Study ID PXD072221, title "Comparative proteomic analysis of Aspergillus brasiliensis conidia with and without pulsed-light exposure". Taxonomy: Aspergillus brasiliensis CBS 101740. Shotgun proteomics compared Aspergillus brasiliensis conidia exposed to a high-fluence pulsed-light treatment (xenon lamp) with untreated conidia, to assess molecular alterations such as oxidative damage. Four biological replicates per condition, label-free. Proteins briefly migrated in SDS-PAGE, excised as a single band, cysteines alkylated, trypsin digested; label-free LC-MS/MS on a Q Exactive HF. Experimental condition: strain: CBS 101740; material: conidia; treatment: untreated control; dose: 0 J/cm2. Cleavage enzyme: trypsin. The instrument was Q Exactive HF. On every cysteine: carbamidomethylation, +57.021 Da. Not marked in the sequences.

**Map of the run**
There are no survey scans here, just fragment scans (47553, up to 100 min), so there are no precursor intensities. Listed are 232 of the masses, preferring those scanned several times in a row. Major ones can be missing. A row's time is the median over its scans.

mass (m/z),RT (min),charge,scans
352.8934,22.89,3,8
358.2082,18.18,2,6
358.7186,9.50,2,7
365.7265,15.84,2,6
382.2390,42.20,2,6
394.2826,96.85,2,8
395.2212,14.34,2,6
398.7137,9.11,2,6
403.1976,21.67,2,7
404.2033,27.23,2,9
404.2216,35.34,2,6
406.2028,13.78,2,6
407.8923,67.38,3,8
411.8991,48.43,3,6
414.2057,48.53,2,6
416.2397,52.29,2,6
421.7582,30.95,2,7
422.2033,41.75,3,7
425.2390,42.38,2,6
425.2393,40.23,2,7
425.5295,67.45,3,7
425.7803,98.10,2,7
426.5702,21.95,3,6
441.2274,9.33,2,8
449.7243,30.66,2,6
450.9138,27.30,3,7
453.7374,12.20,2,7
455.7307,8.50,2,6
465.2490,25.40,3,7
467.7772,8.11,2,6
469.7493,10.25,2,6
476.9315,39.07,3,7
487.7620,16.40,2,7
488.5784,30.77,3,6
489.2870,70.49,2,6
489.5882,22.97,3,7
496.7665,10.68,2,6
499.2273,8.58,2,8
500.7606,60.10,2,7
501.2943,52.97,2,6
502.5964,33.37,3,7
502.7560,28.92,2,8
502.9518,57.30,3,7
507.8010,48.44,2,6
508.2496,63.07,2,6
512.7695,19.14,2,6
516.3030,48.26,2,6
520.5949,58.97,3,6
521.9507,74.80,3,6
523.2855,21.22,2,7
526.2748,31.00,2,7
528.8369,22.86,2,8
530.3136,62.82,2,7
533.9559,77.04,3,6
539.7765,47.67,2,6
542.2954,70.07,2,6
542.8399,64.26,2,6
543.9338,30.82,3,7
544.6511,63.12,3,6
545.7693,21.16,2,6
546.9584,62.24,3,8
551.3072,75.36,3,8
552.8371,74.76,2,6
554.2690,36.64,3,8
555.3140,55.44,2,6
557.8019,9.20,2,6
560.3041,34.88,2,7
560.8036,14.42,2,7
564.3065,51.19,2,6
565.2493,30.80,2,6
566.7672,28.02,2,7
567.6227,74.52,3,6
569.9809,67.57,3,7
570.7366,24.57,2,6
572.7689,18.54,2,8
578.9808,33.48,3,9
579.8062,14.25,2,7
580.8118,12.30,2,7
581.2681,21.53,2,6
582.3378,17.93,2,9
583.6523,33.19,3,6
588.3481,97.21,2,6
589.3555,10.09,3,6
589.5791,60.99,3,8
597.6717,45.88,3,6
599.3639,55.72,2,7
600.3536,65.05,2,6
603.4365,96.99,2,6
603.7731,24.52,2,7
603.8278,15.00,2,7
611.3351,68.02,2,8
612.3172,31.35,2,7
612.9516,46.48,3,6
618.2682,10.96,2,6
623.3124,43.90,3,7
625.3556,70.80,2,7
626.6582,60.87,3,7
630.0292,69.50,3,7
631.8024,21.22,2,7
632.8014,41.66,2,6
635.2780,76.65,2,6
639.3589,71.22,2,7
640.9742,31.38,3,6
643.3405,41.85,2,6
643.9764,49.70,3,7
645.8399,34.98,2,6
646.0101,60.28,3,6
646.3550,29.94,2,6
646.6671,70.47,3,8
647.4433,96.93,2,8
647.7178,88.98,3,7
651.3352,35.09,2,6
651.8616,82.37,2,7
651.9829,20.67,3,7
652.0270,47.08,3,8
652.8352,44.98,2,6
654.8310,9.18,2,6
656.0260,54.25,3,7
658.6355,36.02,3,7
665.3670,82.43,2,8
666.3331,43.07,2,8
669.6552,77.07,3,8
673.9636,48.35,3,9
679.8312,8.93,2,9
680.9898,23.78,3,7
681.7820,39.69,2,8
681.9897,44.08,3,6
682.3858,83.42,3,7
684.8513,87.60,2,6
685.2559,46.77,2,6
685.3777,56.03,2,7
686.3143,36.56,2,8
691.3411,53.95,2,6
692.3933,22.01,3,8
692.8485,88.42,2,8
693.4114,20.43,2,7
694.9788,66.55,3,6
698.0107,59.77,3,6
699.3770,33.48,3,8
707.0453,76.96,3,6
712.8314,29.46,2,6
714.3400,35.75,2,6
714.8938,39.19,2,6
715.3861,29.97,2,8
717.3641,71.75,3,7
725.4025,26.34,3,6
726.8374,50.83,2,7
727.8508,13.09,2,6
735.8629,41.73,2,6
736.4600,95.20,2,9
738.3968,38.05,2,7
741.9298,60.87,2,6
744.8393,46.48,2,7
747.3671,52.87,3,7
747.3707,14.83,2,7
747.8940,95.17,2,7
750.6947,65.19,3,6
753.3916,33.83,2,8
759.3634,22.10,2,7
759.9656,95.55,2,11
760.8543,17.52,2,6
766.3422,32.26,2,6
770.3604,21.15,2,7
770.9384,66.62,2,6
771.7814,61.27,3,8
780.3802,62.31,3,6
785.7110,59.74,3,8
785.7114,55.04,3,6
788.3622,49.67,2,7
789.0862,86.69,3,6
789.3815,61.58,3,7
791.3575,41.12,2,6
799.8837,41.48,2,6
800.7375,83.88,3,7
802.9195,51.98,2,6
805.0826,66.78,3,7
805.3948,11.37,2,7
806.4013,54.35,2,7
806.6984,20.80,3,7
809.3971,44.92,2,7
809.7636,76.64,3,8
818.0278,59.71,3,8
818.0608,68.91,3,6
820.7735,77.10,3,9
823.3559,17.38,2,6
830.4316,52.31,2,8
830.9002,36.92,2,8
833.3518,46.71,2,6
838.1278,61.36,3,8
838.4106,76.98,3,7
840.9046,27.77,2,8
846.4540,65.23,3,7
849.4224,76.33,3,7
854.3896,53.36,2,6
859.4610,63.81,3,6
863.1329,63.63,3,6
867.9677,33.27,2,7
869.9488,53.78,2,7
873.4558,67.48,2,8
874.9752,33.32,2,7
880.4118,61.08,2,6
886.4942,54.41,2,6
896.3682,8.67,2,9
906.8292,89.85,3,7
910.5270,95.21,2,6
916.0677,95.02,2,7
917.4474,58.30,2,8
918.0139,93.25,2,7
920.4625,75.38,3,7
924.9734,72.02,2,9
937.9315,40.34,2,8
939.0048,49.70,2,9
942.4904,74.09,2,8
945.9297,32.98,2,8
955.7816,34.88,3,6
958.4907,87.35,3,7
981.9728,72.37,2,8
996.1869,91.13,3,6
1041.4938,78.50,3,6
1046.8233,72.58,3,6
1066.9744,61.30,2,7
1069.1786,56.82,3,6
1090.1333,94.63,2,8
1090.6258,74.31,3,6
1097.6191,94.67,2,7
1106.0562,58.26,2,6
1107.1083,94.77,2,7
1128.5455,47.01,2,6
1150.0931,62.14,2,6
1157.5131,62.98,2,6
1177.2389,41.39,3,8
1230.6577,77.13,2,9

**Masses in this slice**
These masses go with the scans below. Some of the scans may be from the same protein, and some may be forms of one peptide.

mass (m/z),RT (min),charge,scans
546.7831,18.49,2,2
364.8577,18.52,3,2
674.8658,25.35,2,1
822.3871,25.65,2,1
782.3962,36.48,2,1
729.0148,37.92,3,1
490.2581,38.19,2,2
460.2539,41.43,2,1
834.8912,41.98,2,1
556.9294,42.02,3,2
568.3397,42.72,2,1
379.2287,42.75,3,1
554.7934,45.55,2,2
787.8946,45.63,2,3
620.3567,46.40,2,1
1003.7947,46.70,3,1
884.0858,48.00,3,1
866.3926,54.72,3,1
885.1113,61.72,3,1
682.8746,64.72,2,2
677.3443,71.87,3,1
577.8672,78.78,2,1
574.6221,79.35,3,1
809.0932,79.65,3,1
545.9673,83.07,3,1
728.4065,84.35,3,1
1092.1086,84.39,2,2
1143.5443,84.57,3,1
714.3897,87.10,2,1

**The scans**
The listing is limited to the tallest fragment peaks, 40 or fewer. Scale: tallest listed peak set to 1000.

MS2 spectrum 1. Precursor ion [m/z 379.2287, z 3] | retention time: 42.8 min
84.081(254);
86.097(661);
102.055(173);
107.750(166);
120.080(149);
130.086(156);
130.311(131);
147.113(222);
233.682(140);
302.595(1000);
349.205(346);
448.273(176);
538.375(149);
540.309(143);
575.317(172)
Proposed peptide: KGFLEIVTTK, highly likely, 90%
Source protein: Superoxide dismutase (ASPBRDRAFT_39460, A0A1L9URV2)
Peak annotations:
147.113  y1
349.205  y3
448.273  y4
575.317  b5
130.086  y1-NH3
84.081  K-NH3 immonium
86.097  L/I immonium
102.055  E immonium
120.080  F immonium

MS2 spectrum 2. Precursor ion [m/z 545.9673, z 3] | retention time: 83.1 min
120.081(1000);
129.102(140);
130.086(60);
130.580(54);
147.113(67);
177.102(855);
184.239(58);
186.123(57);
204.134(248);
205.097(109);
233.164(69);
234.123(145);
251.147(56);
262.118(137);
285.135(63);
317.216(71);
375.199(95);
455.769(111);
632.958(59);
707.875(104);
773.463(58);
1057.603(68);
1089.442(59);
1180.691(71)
Proposed peptide: GFNFLFHLETLIGK, almost certain, 99%
Source protein: Leukotriene A(4) hydrolase (ASPBRDRAFT_200201, A0A1L9U763)
Peak annotations:
147.113  y1
204.134  y2
317.216  y3
773.463  y7
455.769  y8^2
1057.603  y9
205.097  b2
129.102  y1-H2O
130.086  y1-NH3
186.123  y2-H2O
707.875  b12-H2O^2
177.102  a2
234.123  int(FN-CO)
262.118  int(FN)
285.135  int(FH)
120.081  F immonium

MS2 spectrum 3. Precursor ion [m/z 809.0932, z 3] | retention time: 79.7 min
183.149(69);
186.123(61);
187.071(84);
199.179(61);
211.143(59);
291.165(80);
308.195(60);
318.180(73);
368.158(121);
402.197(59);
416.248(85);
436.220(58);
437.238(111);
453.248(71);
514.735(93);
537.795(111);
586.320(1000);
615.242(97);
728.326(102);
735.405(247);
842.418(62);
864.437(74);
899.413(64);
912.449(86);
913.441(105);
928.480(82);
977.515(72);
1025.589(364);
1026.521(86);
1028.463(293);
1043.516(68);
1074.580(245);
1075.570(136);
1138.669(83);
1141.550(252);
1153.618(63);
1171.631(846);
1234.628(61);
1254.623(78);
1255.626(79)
Proposed peptide: IDGKPSDWELLPPLEPYGSALK, highly likely, 90%
Source protein: Leukotriene A(4) hydrolase (ASPBRDRAFT_200201, A0A1L9U763)
Peak annotations:
735.405  y7
864.437  y8
977.515  y9
1074.580  y10
537.795  y10^2
1171.631  y11
586.320  y11^2
899.413  b8
1028.463  b9
514.735  b9^2
1141.550  b10
1254.623  b11
1153.618  y11-H2O
183.149  int(LP-CO)
186.123  int(GK)
211.143  int(LP)
308.195  int(LPP)
437.238  int(PPLE)
615.242  int(PSDWE)
728.326  int(PSDWEL)
1255.626  b11 13C

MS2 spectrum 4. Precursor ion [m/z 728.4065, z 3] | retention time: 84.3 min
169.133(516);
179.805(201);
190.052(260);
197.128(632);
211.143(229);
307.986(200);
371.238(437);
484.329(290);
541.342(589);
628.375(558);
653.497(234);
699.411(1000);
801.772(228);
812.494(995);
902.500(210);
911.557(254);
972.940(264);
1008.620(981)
Proposed peptide: STIDFNISSPLPVIASGLPVR, highly likely, 90%
Source protein: Leukotriene A(4) hydrolase (ASPBRDRAFT_200201, A0A1L9U763)
Peak annotations:
371.238  y3
541.342  y5
628.375  y6
699.411  y7
812.494  y8
911.557  y9
1008.620  y10
169.133  int(PV-CO)
197.128  int(PV)
211.143  int(PL)

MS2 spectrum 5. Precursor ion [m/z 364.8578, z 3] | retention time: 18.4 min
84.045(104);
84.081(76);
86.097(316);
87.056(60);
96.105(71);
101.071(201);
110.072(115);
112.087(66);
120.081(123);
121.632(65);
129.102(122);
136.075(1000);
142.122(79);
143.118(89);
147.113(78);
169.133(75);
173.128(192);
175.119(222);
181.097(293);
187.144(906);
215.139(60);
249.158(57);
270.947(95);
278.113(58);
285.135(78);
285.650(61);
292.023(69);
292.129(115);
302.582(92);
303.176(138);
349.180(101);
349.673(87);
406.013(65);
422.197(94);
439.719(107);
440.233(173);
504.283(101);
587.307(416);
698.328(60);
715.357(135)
Proposed peptide: TLYQFHQR, almost certain, 99%
Source protein: Leukotriene A(4) hydrolase (ASPBRDRAFT_200201, A0A1L9U763)
Peak annotations:
175.119  y1
303.176  y2
440.233  y3
587.307  y4
715.357  y5
439.719  y6^2
215.139  b2
698.328  y5-NH3
349.673  y5-NH3^2
187.144  a2
285.135  int(FH)
292.129  int(YQ)
84.045  Q-NH3 immonium
86.097  L/I immonium
101.071  Q immonium
110.072  H immonium
112.087  R-NH3 immonium
120.081  F immonium
136.075  Y immonium

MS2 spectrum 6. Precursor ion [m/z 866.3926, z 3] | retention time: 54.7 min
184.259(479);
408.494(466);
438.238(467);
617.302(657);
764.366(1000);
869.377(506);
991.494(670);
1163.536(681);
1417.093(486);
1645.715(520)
Proposed peptide: LQ[Deamidated]QEQEQFDSAQGDNLFDQQAR via the M+1 peak, less likely, 15%; or LQQEQEQFDSAQGDNLFDQQAR via the M+2 peak, less likely, 10%; or LQQEQ[Deamidated]EQFDSAQGDNLFDQQAR via the M+1 peak, less likely, 10%; or LQQEQEQ[Deamidated]FDSAQGDNLFDQQAR via the M+1 peak, less likely, 10%
Deamidation and a 13C precursor both add about 1 Da.
Source protein: GYF domain-containing protein (ASPBRDRAFT_170594, A0A1L9UY81), if the peptide is right
Peak annotations (top candidate):
617.302  y5
764.366  y6
991.494  y8
1163.536  y10

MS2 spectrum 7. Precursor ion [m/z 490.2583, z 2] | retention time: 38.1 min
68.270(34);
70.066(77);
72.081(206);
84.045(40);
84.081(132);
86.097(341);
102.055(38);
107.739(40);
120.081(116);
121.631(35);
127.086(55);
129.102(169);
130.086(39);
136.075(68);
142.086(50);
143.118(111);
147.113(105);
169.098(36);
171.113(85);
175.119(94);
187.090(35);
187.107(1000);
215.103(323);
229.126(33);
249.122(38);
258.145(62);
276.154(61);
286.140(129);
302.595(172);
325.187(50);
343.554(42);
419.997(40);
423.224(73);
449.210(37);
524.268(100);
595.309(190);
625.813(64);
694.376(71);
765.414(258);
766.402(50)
Proposed peptide: DVAVATFEK, almost certain, 99%
Source protein: Leukotriene A(4) hydrolase (ASPBRDRAFT_200201, A0A1L9U763)
Peak annotations:
147.113  y1
276.154  y2
423.224  y3
524.268  y4
595.309  y5
694.376  y6
765.414  y7
215.103  b2
286.140  b3
129.102  y1-H2O
130.086  y1-NH3
187.107  a2
258.145  a3
143.118  int(VA-CO)
171.113  int(VA)
249.122  int(TF)
72.081  V immonium
84.045  E-H2O immonium
84.081  K-NH3 immonium
102.055  E immonium
120.081  F immonium

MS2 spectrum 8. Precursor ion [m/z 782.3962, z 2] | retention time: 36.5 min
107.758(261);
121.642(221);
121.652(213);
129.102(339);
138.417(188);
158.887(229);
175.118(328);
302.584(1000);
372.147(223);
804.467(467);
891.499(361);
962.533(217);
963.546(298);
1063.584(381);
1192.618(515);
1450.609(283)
Proposed peptide: DANAETASPFGSLKR, highly likely, 90%
Source protein: GYF domain-containing protein (ASPBRDRAFT_170594, A0A1L9UY81)
Peak annotations:
175.118  y1
804.467  y7
891.499  y8
962.533  y9
1063.584  y10
1192.618  y11
372.147  b4

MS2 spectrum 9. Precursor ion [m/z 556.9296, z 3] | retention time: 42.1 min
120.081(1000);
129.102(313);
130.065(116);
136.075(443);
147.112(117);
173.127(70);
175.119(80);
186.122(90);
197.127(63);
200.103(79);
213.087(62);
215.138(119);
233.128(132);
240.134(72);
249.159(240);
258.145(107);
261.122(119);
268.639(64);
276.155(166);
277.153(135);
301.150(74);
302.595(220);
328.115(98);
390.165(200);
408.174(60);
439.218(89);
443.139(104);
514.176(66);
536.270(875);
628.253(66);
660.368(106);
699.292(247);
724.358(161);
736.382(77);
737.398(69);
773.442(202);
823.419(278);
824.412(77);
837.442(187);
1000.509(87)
Proposed peptide: GKDPDDAFSSIPYEK, almost certain, 99%
Source protein: Leukotriene A(4) hydrolase (ASPBRDRAFT_200201, A0A1L9U763)
Peak annotations:
147.112  y1
276.155  y2
439.218  y3
536.270  y4
268.639  y4^2
736.382  y6
823.419  y7
186.122  b2
301.150  b3
628.253  b6
699.292  b7
129.102  y1-H2O
258.145  y2-H2O
213.087  int(DP)
233.128  int(PY-CO)
261.122  int(PY)
328.115  int(DPD)
390.165  int(PYE)
443.139  int(DPDD)
120.081  F immonium
136.075  Y immonium

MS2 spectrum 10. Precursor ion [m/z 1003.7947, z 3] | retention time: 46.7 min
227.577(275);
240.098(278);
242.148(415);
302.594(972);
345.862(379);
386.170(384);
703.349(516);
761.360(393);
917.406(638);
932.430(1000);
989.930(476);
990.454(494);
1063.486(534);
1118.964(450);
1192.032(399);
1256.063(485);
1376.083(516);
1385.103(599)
Proposed peptide: LQQEQEQFDSAQGDNLFDQQAREER, highly likely, 90%
Source protein: GYF domain-containing protein (ASPBRDRAFT_170594, A0A1L9UY81)
Peak annotations:
703.349  y11^2
932.430  y16^2
989.930  y17^2
1063.486  y18^2
1192.032  y20^2
1256.063  y21^2
242.148  b2
1376.083  y23-NH3^2
386.170  int(QQE)

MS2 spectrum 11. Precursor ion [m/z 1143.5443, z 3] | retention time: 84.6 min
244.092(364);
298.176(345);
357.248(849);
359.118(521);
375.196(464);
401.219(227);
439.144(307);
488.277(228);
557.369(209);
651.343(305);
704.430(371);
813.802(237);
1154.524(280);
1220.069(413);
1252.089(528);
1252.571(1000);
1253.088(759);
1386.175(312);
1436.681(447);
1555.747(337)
Proposed peptide: DQDPVTGPIPVFGVDM[Oxidation]WEHAYYLQ[Deamidated]YLNNK via the M+2 peak, more likely than not, 75%; or DQDPVTGPIPVFGVDM[Oxidation]WEHAYYLQYLNNK via the M+3 peak, less likely, 10%
Deamidation and a 13C precursor both add about 1 Da.
Source protein: Superoxide dismutase (ASPBRDRAFT_39460, A0A1L9URV2)
Peak annotations (top candidate):
375.196  y3
488.277  y4
651.343  y5
1154.524  y18^2
1252.571  y20^2
1386.175  y23^2
1436.681  y24^2
244.092  b2
359.118  b3
439.144  b4-NH3
298.176  int(PVT)
401.219  int(PVFG)

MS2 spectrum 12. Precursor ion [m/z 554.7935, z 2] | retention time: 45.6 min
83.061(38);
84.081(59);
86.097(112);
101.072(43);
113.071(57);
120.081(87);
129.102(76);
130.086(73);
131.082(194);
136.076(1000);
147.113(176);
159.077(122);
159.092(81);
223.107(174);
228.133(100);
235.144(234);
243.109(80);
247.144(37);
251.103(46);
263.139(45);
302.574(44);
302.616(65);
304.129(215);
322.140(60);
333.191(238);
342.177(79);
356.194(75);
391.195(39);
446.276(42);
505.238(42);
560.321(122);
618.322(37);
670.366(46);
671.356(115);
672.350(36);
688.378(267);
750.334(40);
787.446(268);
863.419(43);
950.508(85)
Proposed peptide: ASYVQNIWK, almost certain, 99%
Source protein: Superoxide dismutase (ASPBRDRAFT_39460, A0A1L9URV2)
Peak annotations:
147.113  y1
333.191  y2
446.276  y3
560.321  y4
688.378  y5
787.446  y6
950.508  y7
159.077  b2
322.140  b3
129.102  y1-H2O
130.086  y1-NH3
671.356  y5-NH3
304.129  b3-H2O
131.082  a2
223.107  int(SY-CO)
228.133  int(VQ)
235.144  int(YV-CO)
243.109  int(QN)
251.103  int(SY)
263.139  int(YV)
342.177  int(VQN)
356.194  int(QNI)
391.195  int(YVQ)
505.238  int(YVQN)
84.081  K-NH3 immonium
86.097  L/I immonium
101.072  Q immonium
136.076  Y immonium
159.092  W immonium

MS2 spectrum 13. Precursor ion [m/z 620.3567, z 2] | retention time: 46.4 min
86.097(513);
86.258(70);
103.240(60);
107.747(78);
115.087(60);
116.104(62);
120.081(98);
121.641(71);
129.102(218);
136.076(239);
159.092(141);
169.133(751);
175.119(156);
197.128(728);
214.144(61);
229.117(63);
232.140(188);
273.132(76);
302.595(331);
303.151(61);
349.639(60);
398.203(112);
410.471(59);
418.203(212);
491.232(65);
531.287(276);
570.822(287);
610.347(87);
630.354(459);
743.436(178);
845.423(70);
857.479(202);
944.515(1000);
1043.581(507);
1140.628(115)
Proposed peptide: VPVSNIVLGEGR, almost certain, 99%
Source protein: SUN domain-containing protein (ASPBRDRAFT_58030, A0A1L9UAH4)
Peak annotations:
175.119  y1
232.140  y2
418.203  y4
531.287  y5
630.354  y6
743.436  y7
857.479  y8
944.515  y9
1043.581  y10
1140.628  y11
570.822  y11^2
197.128  b2
610.347  b6
169.133  a2
398.203  int(PVSN)
86.097  L/I immonium

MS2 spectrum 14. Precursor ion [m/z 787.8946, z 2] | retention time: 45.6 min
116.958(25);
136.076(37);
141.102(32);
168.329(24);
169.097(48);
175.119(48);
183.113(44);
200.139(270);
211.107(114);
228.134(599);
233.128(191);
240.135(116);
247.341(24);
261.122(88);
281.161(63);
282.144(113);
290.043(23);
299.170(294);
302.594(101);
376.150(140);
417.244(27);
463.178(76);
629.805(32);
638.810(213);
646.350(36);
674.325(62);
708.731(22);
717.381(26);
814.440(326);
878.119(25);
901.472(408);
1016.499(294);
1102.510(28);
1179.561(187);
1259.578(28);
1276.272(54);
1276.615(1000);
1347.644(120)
Proposed peptide: NLAPYDSPATQLER, almost certain, 99%
Source protein: Superoxide dismutase (ASPBRDRAFT_39460, A0A1L9URV2)
Peak annotations:
175.119  y1
417.244  y3
646.350  y5
717.381  y6
814.440  y7
901.472  y8
1016.499  y9
1179.561  y10
1276.615  y11
638.810  y11^2
1347.644  y12
228.134  b2
299.170  b3
1259.578  y11-NH3
629.805  y11-H2O^2
211.107  b2-NH3
281.161  b3-H2O
282.144  b3-NH3
200.139  a2
141.102  int(AP-CO)
169.097  int(AP)
233.128  int(PY-CO)
261.122  int(PY)
376.150  int(PYD)
463.178  int(PYDS)
136.076  Y immonium

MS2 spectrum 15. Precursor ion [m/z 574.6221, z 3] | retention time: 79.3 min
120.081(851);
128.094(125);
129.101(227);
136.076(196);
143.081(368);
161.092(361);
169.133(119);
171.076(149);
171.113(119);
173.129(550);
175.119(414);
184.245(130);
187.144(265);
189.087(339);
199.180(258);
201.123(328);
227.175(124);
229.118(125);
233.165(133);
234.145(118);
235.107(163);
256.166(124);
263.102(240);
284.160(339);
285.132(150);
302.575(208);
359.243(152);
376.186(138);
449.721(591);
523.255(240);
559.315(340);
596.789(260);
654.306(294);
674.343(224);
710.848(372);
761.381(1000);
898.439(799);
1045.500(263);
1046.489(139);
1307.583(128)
Proposed peptide: STLLDFFHSDAEALR, almost certain, 99%
Source protein: Leukotriene A(4) hydrolase (ASPBRDRAFT_200201, A0A1L9U763)
Peak annotations:
175.119  y1
359.243  y3
559.315  y5
674.343  y6
761.381  y7
898.439  y8
449.721  y8^2
1045.500  y9
523.255  y9^2
596.789  y10^2
1307.583  y11
654.306  y11^2
710.848  y12^2
189.087  b2
171.076  b2-H2O
284.160  b3-H2O
161.092  a2
199.180  int(LL-CO)
201.123  int(LD-CO)
227.175  int(LL)
229.118  int(LD)
235.107  int(DF-CO)
263.102  int(DF)
285.132  int(FH)
376.186  int(LDF)
120.081  F immonium

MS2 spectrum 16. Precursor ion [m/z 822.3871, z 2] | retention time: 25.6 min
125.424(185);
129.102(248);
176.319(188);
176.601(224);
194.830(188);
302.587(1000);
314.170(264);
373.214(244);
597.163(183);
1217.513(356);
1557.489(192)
Proposed peptide: IAELGEDEYNHPTR, about even, 60%
Source protein: Peptide hydrolase (ASPBRDRAFT_33045, A0A1L9U9T4), if the peptide is right
Peak annotations:
373.214  y3
1217.513  y10
314.170  b3

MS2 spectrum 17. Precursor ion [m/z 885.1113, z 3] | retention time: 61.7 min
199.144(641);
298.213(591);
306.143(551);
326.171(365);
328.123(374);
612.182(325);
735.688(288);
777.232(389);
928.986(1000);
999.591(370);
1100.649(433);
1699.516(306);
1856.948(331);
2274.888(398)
Proposed peptide: SAFLM[Oxidation]TEPEVASSDATNIQLDIKR via the M+1 peak, about even, 60%
Source protein: SUN domain-containing protein (ASPBRDRAFT_58030, A0A1L9UAH4), if the peptide is right
Peak annotations:
999.591  y8
1100.649  y9
1856.948  y17
928.986  y17^2
306.143  b3
326.171  int(PEV)

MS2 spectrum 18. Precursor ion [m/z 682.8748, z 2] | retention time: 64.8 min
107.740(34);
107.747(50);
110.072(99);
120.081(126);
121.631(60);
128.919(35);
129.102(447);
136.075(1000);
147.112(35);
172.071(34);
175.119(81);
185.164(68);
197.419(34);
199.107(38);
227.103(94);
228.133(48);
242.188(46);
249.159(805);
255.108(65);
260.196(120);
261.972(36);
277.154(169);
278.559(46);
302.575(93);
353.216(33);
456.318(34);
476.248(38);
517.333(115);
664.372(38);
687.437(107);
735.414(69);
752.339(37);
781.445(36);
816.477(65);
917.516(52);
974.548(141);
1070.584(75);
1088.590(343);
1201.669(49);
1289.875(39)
Proposed peptide: YLNGTEGLGSLKL, almost certain, 99%
Source protein: Superoxide dismutase (ASPBRDRAFT_39460, A0A1L9URV2)
Peak annotations:
260.196  y2
517.333  y5
687.437  y7
816.477  y8
917.516  y9
974.548  y10
1088.590  y11
1201.669  y12
277.154  b2
1070.584  y11-H2O
249.159  a2
172.071  int(NG)
228.133  int(LN)
136.075  Y immonium

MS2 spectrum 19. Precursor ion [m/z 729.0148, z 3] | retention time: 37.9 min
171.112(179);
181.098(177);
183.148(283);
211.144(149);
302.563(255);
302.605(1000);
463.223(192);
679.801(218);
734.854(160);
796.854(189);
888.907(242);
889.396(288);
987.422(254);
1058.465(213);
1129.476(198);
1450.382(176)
Proposed peptide: PTPLPSSFASAAAGNTHDSSNR, highly likely, 90%
Source protein: GYF domain-containing protein (ASPBRDRAFT_170594, A0A1L9UY81)
Peak annotations:
463.223  y4
987.422  y9
1058.465  y10
1129.476  y11
679.801  y14^2
796.854  y16^2
888.907  y18^2
181.098  b2-H2O
171.112  a2
183.148  int(PL-CO)
211.144  int(PL)

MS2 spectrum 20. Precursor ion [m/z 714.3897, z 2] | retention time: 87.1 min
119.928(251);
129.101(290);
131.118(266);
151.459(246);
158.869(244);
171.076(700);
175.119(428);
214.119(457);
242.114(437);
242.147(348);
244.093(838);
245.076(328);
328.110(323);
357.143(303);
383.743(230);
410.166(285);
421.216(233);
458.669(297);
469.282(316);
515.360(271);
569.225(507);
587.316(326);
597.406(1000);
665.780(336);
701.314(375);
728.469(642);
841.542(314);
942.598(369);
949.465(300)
Proposed peptide: [Acetyl]-AGADETLAAAAAILK, almost certain, 99%
Source protein: histidine kinase (ASPBRDRAFT_123050, A0A1L9UME1)
Peak annotations:
515.360  y5
728.469  y8
841.542  y9
942.598  y10
171.076  b2
242.114  b3
357.143  b4
129.101  y1-H2O
569.225  b6-H2O
214.119  a3
244.093  int(GAD)

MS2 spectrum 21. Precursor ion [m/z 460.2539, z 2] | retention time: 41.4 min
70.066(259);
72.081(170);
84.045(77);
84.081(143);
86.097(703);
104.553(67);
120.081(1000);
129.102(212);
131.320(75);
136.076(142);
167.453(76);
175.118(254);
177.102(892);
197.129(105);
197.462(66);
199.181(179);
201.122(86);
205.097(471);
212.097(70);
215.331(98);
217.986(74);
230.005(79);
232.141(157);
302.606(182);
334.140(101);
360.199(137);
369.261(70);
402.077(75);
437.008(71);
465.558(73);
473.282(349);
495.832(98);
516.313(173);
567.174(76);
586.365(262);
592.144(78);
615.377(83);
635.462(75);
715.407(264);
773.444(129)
Proposed peptide: GFEIIQGR, almost certain, 99%
Source protein: SUN domain-containing protein (ASPBRDRAFT_58030, A0A1L9UAH4)
Peak annotations:
175.118  y1
232.141  y2
360.199  y3
473.282  y4
586.365  y5
715.407  y6
205.097  b2
334.140  b3
177.102  a2
84.045  E-H2O immonium
86.097  L/I immonium
120.081  F immonium

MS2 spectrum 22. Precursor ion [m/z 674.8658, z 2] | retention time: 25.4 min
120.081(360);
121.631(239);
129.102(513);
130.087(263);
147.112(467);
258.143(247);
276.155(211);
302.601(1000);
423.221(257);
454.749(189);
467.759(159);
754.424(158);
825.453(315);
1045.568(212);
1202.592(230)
Against scan 7, this peptide measures about 369.22 Da heavier. The peaks in common include that scan's y1, y2 and y3.
Proposed peptide: VNRDVAVATFEK, highly likely, 90%
Source protein: Leukotriene A(4) hydrolase (ASPBRDRAFT_200201, A0A1L9U763)
Peak annotations:
147.112  y1
276.155  y2
423.221  y3
754.424  b7
825.453  b8
1202.592  b11
129.102  y1-H2O
130.087  y1-NH3
258.143  y2-H2O
454.749  b9-H2O^2
120.081  F immonium

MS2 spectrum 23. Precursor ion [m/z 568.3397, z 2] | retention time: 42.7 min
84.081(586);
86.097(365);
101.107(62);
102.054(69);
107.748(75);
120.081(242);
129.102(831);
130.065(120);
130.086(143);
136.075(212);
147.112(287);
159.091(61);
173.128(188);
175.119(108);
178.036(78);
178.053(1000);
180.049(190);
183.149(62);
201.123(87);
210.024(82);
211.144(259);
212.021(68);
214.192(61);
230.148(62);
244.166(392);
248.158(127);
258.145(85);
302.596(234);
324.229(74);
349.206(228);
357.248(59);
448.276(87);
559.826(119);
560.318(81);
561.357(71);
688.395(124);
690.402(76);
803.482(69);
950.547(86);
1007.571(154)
The same neutral mass as scan 1, in a different charge state and at about the same time. Recurring here: that scan's y1, y3 and y4.
Proposed peptide: KGFLEIVTTK, almost certain, 99%
Source protein: Superoxide dismutase (ASPBRDRAFT_39460, A0A1L9URV2)
Peak annotations:
147.112  y1
248.158  y2
349.206  y3
448.276  y4
561.357  y5
690.402  y6
803.482  y7
950.547  y8
1007.571  y9
688.395  b6
129.102  y1-H2O
130.086  y1-NH3
230.148  y2-H2O
101.107  a1
559.826  parent-NH3^2
84.081  K-NH3 immonium
86.097  L/I immonium
102.054  E immonium
120.081  F immonium

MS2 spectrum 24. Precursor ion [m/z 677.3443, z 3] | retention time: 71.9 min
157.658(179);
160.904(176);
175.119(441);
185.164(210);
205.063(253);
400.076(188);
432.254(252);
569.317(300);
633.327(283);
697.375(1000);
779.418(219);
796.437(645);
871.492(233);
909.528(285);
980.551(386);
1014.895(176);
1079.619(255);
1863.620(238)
Proposed peptide: M[Oxidation]GFNDQEIVALVGAHSLGR, almost certain, 99%
Source protein: Peroxidase (ASPBRDRAFT_179180, A0A1L9UHG4)
Peak annotations:
175.119  y1
432.254  y4
569.317  y5
697.375  y7
796.437  y8
909.528  y9
980.551  y10
1079.619  y11
205.063  b2
779.418  y8-NH3

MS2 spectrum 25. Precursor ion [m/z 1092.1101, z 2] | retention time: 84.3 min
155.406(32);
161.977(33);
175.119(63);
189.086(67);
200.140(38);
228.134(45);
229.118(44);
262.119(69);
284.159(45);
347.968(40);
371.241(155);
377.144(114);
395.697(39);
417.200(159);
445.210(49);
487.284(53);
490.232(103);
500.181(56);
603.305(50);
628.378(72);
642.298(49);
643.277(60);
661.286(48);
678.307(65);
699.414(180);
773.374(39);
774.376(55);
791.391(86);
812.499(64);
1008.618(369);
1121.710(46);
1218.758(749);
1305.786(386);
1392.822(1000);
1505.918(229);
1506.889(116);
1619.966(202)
The same neutral mass as scan 4, at another charge and at about the same time. Recurring here: that scan's y3, y6, y7, y8 and y10.
Proposed peptide: STIDFNISSPLPVIASGLPVR, almost certain, 99%
Source protein: Leukotriene A(4) hydrolase (ASPBRDRAFT_200201, A0A1L9U763)
Peak annotations:
175.119  y1
371.241  y3
628.378  y6
699.414  y7
812.499  y8
1008.618  y10
1121.710  y11
1218.758  y12
1305.786  y13
1392.822  y14
1505.918  y15
1619.966  y16
189.086  b2
417.200  b4
678.307  b6
791.391  b7
284.159  b3-H2O
661.286  b6-NH3
773.374  b7-H2O
774.376  b7-NH3
200.140  int(NI-CO)
228.134  int(NI)
229.118  int(ID)
262.119  int(FN)
377.144  int(DFN)
490.232  int(IDFN)

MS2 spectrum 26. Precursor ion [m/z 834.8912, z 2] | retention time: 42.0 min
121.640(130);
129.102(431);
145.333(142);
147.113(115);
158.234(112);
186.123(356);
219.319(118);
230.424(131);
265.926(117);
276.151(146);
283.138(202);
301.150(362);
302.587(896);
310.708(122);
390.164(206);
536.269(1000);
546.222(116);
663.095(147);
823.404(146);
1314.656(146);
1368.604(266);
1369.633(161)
The same neutral mass as scan 9, in a different charge state and at about the same time. The peaks in common include that scan's b2, b3, y1, y2, y4 and y7.
Proposed peptide: GKDPDDAFSSIPYEK, highly likely, 90%
Source protein: Leukotriene A(4) hydrolase (ASPBRDRAFT_200201, A0A1L9U763)
Peak annotations:
147.113  y1
276.151  y2
536.269  y4
823.404  y7
1368.604  y12
186.123  b2
301.150  b3
129.102  y1-H2O
283.138  b3-H2O
390.164  int(PYE)

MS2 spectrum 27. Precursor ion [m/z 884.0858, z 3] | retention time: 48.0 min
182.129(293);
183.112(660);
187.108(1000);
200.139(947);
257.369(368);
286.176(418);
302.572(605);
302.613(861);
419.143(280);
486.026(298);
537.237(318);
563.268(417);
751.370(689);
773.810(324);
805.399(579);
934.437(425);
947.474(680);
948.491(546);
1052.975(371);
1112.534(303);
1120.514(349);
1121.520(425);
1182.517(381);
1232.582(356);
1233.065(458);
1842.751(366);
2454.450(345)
Proposed peptide: SVVATSPDKVQECQWELEADTEK via the M+1 peak, highly likely, 90%
Source protein: Leukotriene A(4) hydrolase (ASPBRDRAFT_200201, A0A1L9U763)
Peak annotations:
563.268  y5
805.399  y7
934.437  y8
1120.514  y9
1052.975  y17^2
187.108  b2
286.176  b3
1121.520  y9 13C

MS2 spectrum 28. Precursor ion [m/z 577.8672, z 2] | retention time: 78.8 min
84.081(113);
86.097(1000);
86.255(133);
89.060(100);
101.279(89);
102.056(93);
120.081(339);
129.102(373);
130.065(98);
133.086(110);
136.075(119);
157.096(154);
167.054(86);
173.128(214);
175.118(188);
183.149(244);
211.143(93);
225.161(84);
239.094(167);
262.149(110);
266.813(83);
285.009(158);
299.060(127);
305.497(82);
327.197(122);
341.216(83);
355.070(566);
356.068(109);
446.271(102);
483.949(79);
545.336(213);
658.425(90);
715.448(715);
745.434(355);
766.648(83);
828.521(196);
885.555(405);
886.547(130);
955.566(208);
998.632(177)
Proposed peptide: GVLGLGLALVSR, almost certain, 99%
Source protein: Phytochrome (ASPBRDRAFT_24753, A0A1L9UZA7)
Peak annotations:
175.118  y1
262.149  y2
545.336  y5
658.425  y6
715.448  y7
828.521  y8
885.555  y9
998.632  y10
157.096  b2
327.197  b4
129.102  a2
341.216  int(LGLG)
86.097  L/I immonium

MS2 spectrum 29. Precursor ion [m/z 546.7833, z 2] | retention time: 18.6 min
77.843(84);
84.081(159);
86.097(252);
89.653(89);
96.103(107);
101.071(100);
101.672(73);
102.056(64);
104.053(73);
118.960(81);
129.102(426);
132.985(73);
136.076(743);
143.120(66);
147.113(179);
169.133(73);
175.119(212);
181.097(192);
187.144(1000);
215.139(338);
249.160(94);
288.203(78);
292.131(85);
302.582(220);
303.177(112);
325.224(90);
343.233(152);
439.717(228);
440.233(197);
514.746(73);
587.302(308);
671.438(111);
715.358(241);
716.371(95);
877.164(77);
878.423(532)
Same neutral mass as scan 5, in a different charge state and at about the same time. Recurring here: scan 5's b2, y1, y2, y3, y4, y5 and y6^2.
Proposed peptide: TLYQFHQR, almost certain, 99%
Source protein: Leukotriene A(4) hydrolase (ASPBRDRAFT_200201, A0A1L9U763)
Peak annotations:
175.119  y1
303.177  y2
440.233  y3
587.302  y4
715.358  y5
878.423  y6
439.717  y6^2
215.139  b2
187.144  a2
86.097  L/I immonium
101.071  Q immonium
136.076  Y immonium

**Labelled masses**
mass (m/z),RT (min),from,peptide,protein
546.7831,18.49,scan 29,TLYQFHQR,Leukotriene A(4) hydrolase (A0A1L9U763)
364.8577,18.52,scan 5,TLYQFHQR,Leukotriene A(4) hydrolase (A0A1L9U763)
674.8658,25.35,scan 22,VNRDVAVATFEK,Leukotriene A(4) hydrolase (A0A1L9U763)
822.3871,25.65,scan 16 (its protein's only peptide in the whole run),IAELGEDEYNHPTR (uncertain),"Peptide hydrolase (A0A1L9U9T4), if the peptide is right (rests on one peptide)"
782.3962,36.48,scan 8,DANAETASPFGSLKR,GYF domain-containing protein (A0A1L9UY81)
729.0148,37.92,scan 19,PTPLPSSFASAAAGNTHDSSNR,GYF domain-containing protein (A0A1L9UY81)
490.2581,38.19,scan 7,DVAVATFEK,Leukotriene A(4) hydrolase (A0A1L9U763)
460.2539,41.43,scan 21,GFEIIQGR,SUN domain-containing protein (A0A1L9UAH4)
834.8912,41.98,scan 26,GKDPDDAFSSIPYEK,Leukotriene A(4) hydrolase (A0A1L9U763)
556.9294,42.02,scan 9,GKDPDDAFSSIPYEK,Leukotriene A(4) hydrolase (A0A1L9U763)
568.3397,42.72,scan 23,KGFLEIVTTK,Superoxide dismutase (A0A1L9URV2)
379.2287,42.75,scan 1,KGFLEIVTTK,Superoxide dismutase (A0A1L9URV2)
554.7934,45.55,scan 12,ASYVQNIWK,Superoxide dismutase (A0A1L9URV2)
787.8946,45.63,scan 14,NLAPYDSPATQLER,Superoxide dismutase (A0A1L9URV2)
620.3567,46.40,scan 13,VPVSNIVLGEGR,SUN domain-containing protein (A0A1L9UAH4)
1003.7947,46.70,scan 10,LQQEQEQFDSAQGDNLFDQQAREER,GYF domain-containing protein (A0A1L9UY81)
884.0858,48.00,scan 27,SVVATSPDKVQECQWELEADTEK via the M+1 peak,Leukotriene A(4) hydrolase (A0A1L9U763)
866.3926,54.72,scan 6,LQ[Deamidated]QEQEQFDSAQGDNLFDQQAR via the M+1 peak (only a guess),"GYF domain-containing protein (A0A1L9UY81), if the peptide is right"
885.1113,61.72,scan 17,SAFLM[Oxidation]TEPEVASSDATNIQLDIKR via the M+1 peak (uncertain),"SUN domain-containing protein (A0A1L9UAH4), if the peptide is right"
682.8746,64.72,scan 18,YLNGTEGLGSLKL,Superoxide dismutase (A0A1L9URV2)
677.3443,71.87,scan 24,M[Oxidation]GFNDQEIVALVGAHSLGR,Peroxidase (A0A1L9UHG4)
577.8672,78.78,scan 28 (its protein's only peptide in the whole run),GVLGLGLALVSR,Phytochrome (A0A1L9UZA7) (rests on one peptide)
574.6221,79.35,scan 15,STLLDFFHSDAEALR,Leukotriene A(4) hydrolase (A0A1L9U763)
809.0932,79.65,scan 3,IDGKPSDWELLPPLEPYGSALK,Leukotriene A(4) hydrolase (A0A1L9U763)
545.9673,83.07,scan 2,GFNFLFHLETLIGK,Leukotriene A(4) hydrolase (A0A1L9U763)
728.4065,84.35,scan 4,STIDFNISSPLPVIASGLPVR,Leukotriene A(4) hydrolase (A0A1L9U763)
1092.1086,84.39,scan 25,STIDFNISSPLPVIASGLPVR,Leukotriene A(4) hydrolase (A0A1L9U763)
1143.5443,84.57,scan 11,DQDPVTGPIPVFGVDM[Oxidation]WEHAYYLQ[Deamidated]YLNNK via the M+2 peak (uncertain),Superoxide dismutase (A0A1L9URV2)
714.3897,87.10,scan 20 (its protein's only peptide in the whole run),[Acetyl]-AGADETLAAAAAILK,histidine kinase (A0A1L9UME1) (rests on one peptide)

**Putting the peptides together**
- Scans 1, 11, 12, 14, 18 and 23: 5 peptides of Superoxide dismutase (ASPBRDRAFT_39460, A0A1L9URV2). These scans cover residues 83-96, 140-187 and 198-210 of its 210 residues.
- Scans 2, 3, 4, 5, 7, 9, 15, 22, 25, 26, 27 and 29: 9 peptides of Leukotriene A(4) hydrolase (ASPBRDRAFT_200201, A0A1L9U763). These scans cover residues 117-138, 205-225, 237-244, 268-290, 422-450, 476-490 and 627-638 of its 661 residues.
- Scans 8, 10 and 19: 3 peptides of GYF domain-containing protein (ASPBRDRAFT_170594, A0A1L9UY81). These scans cover residues 2-23, 293-307 and 1014-1038 of its 1964 residues. Scan 6 may belong here too.
- Scans 13 and 21: 2 peptides of SUN domain-containing protein (ASPBRDRAFT_58030, A0A1L9UAH4). These scans cover residues 1114-1133 of its 1308 residues. Scan 17 may belong here too.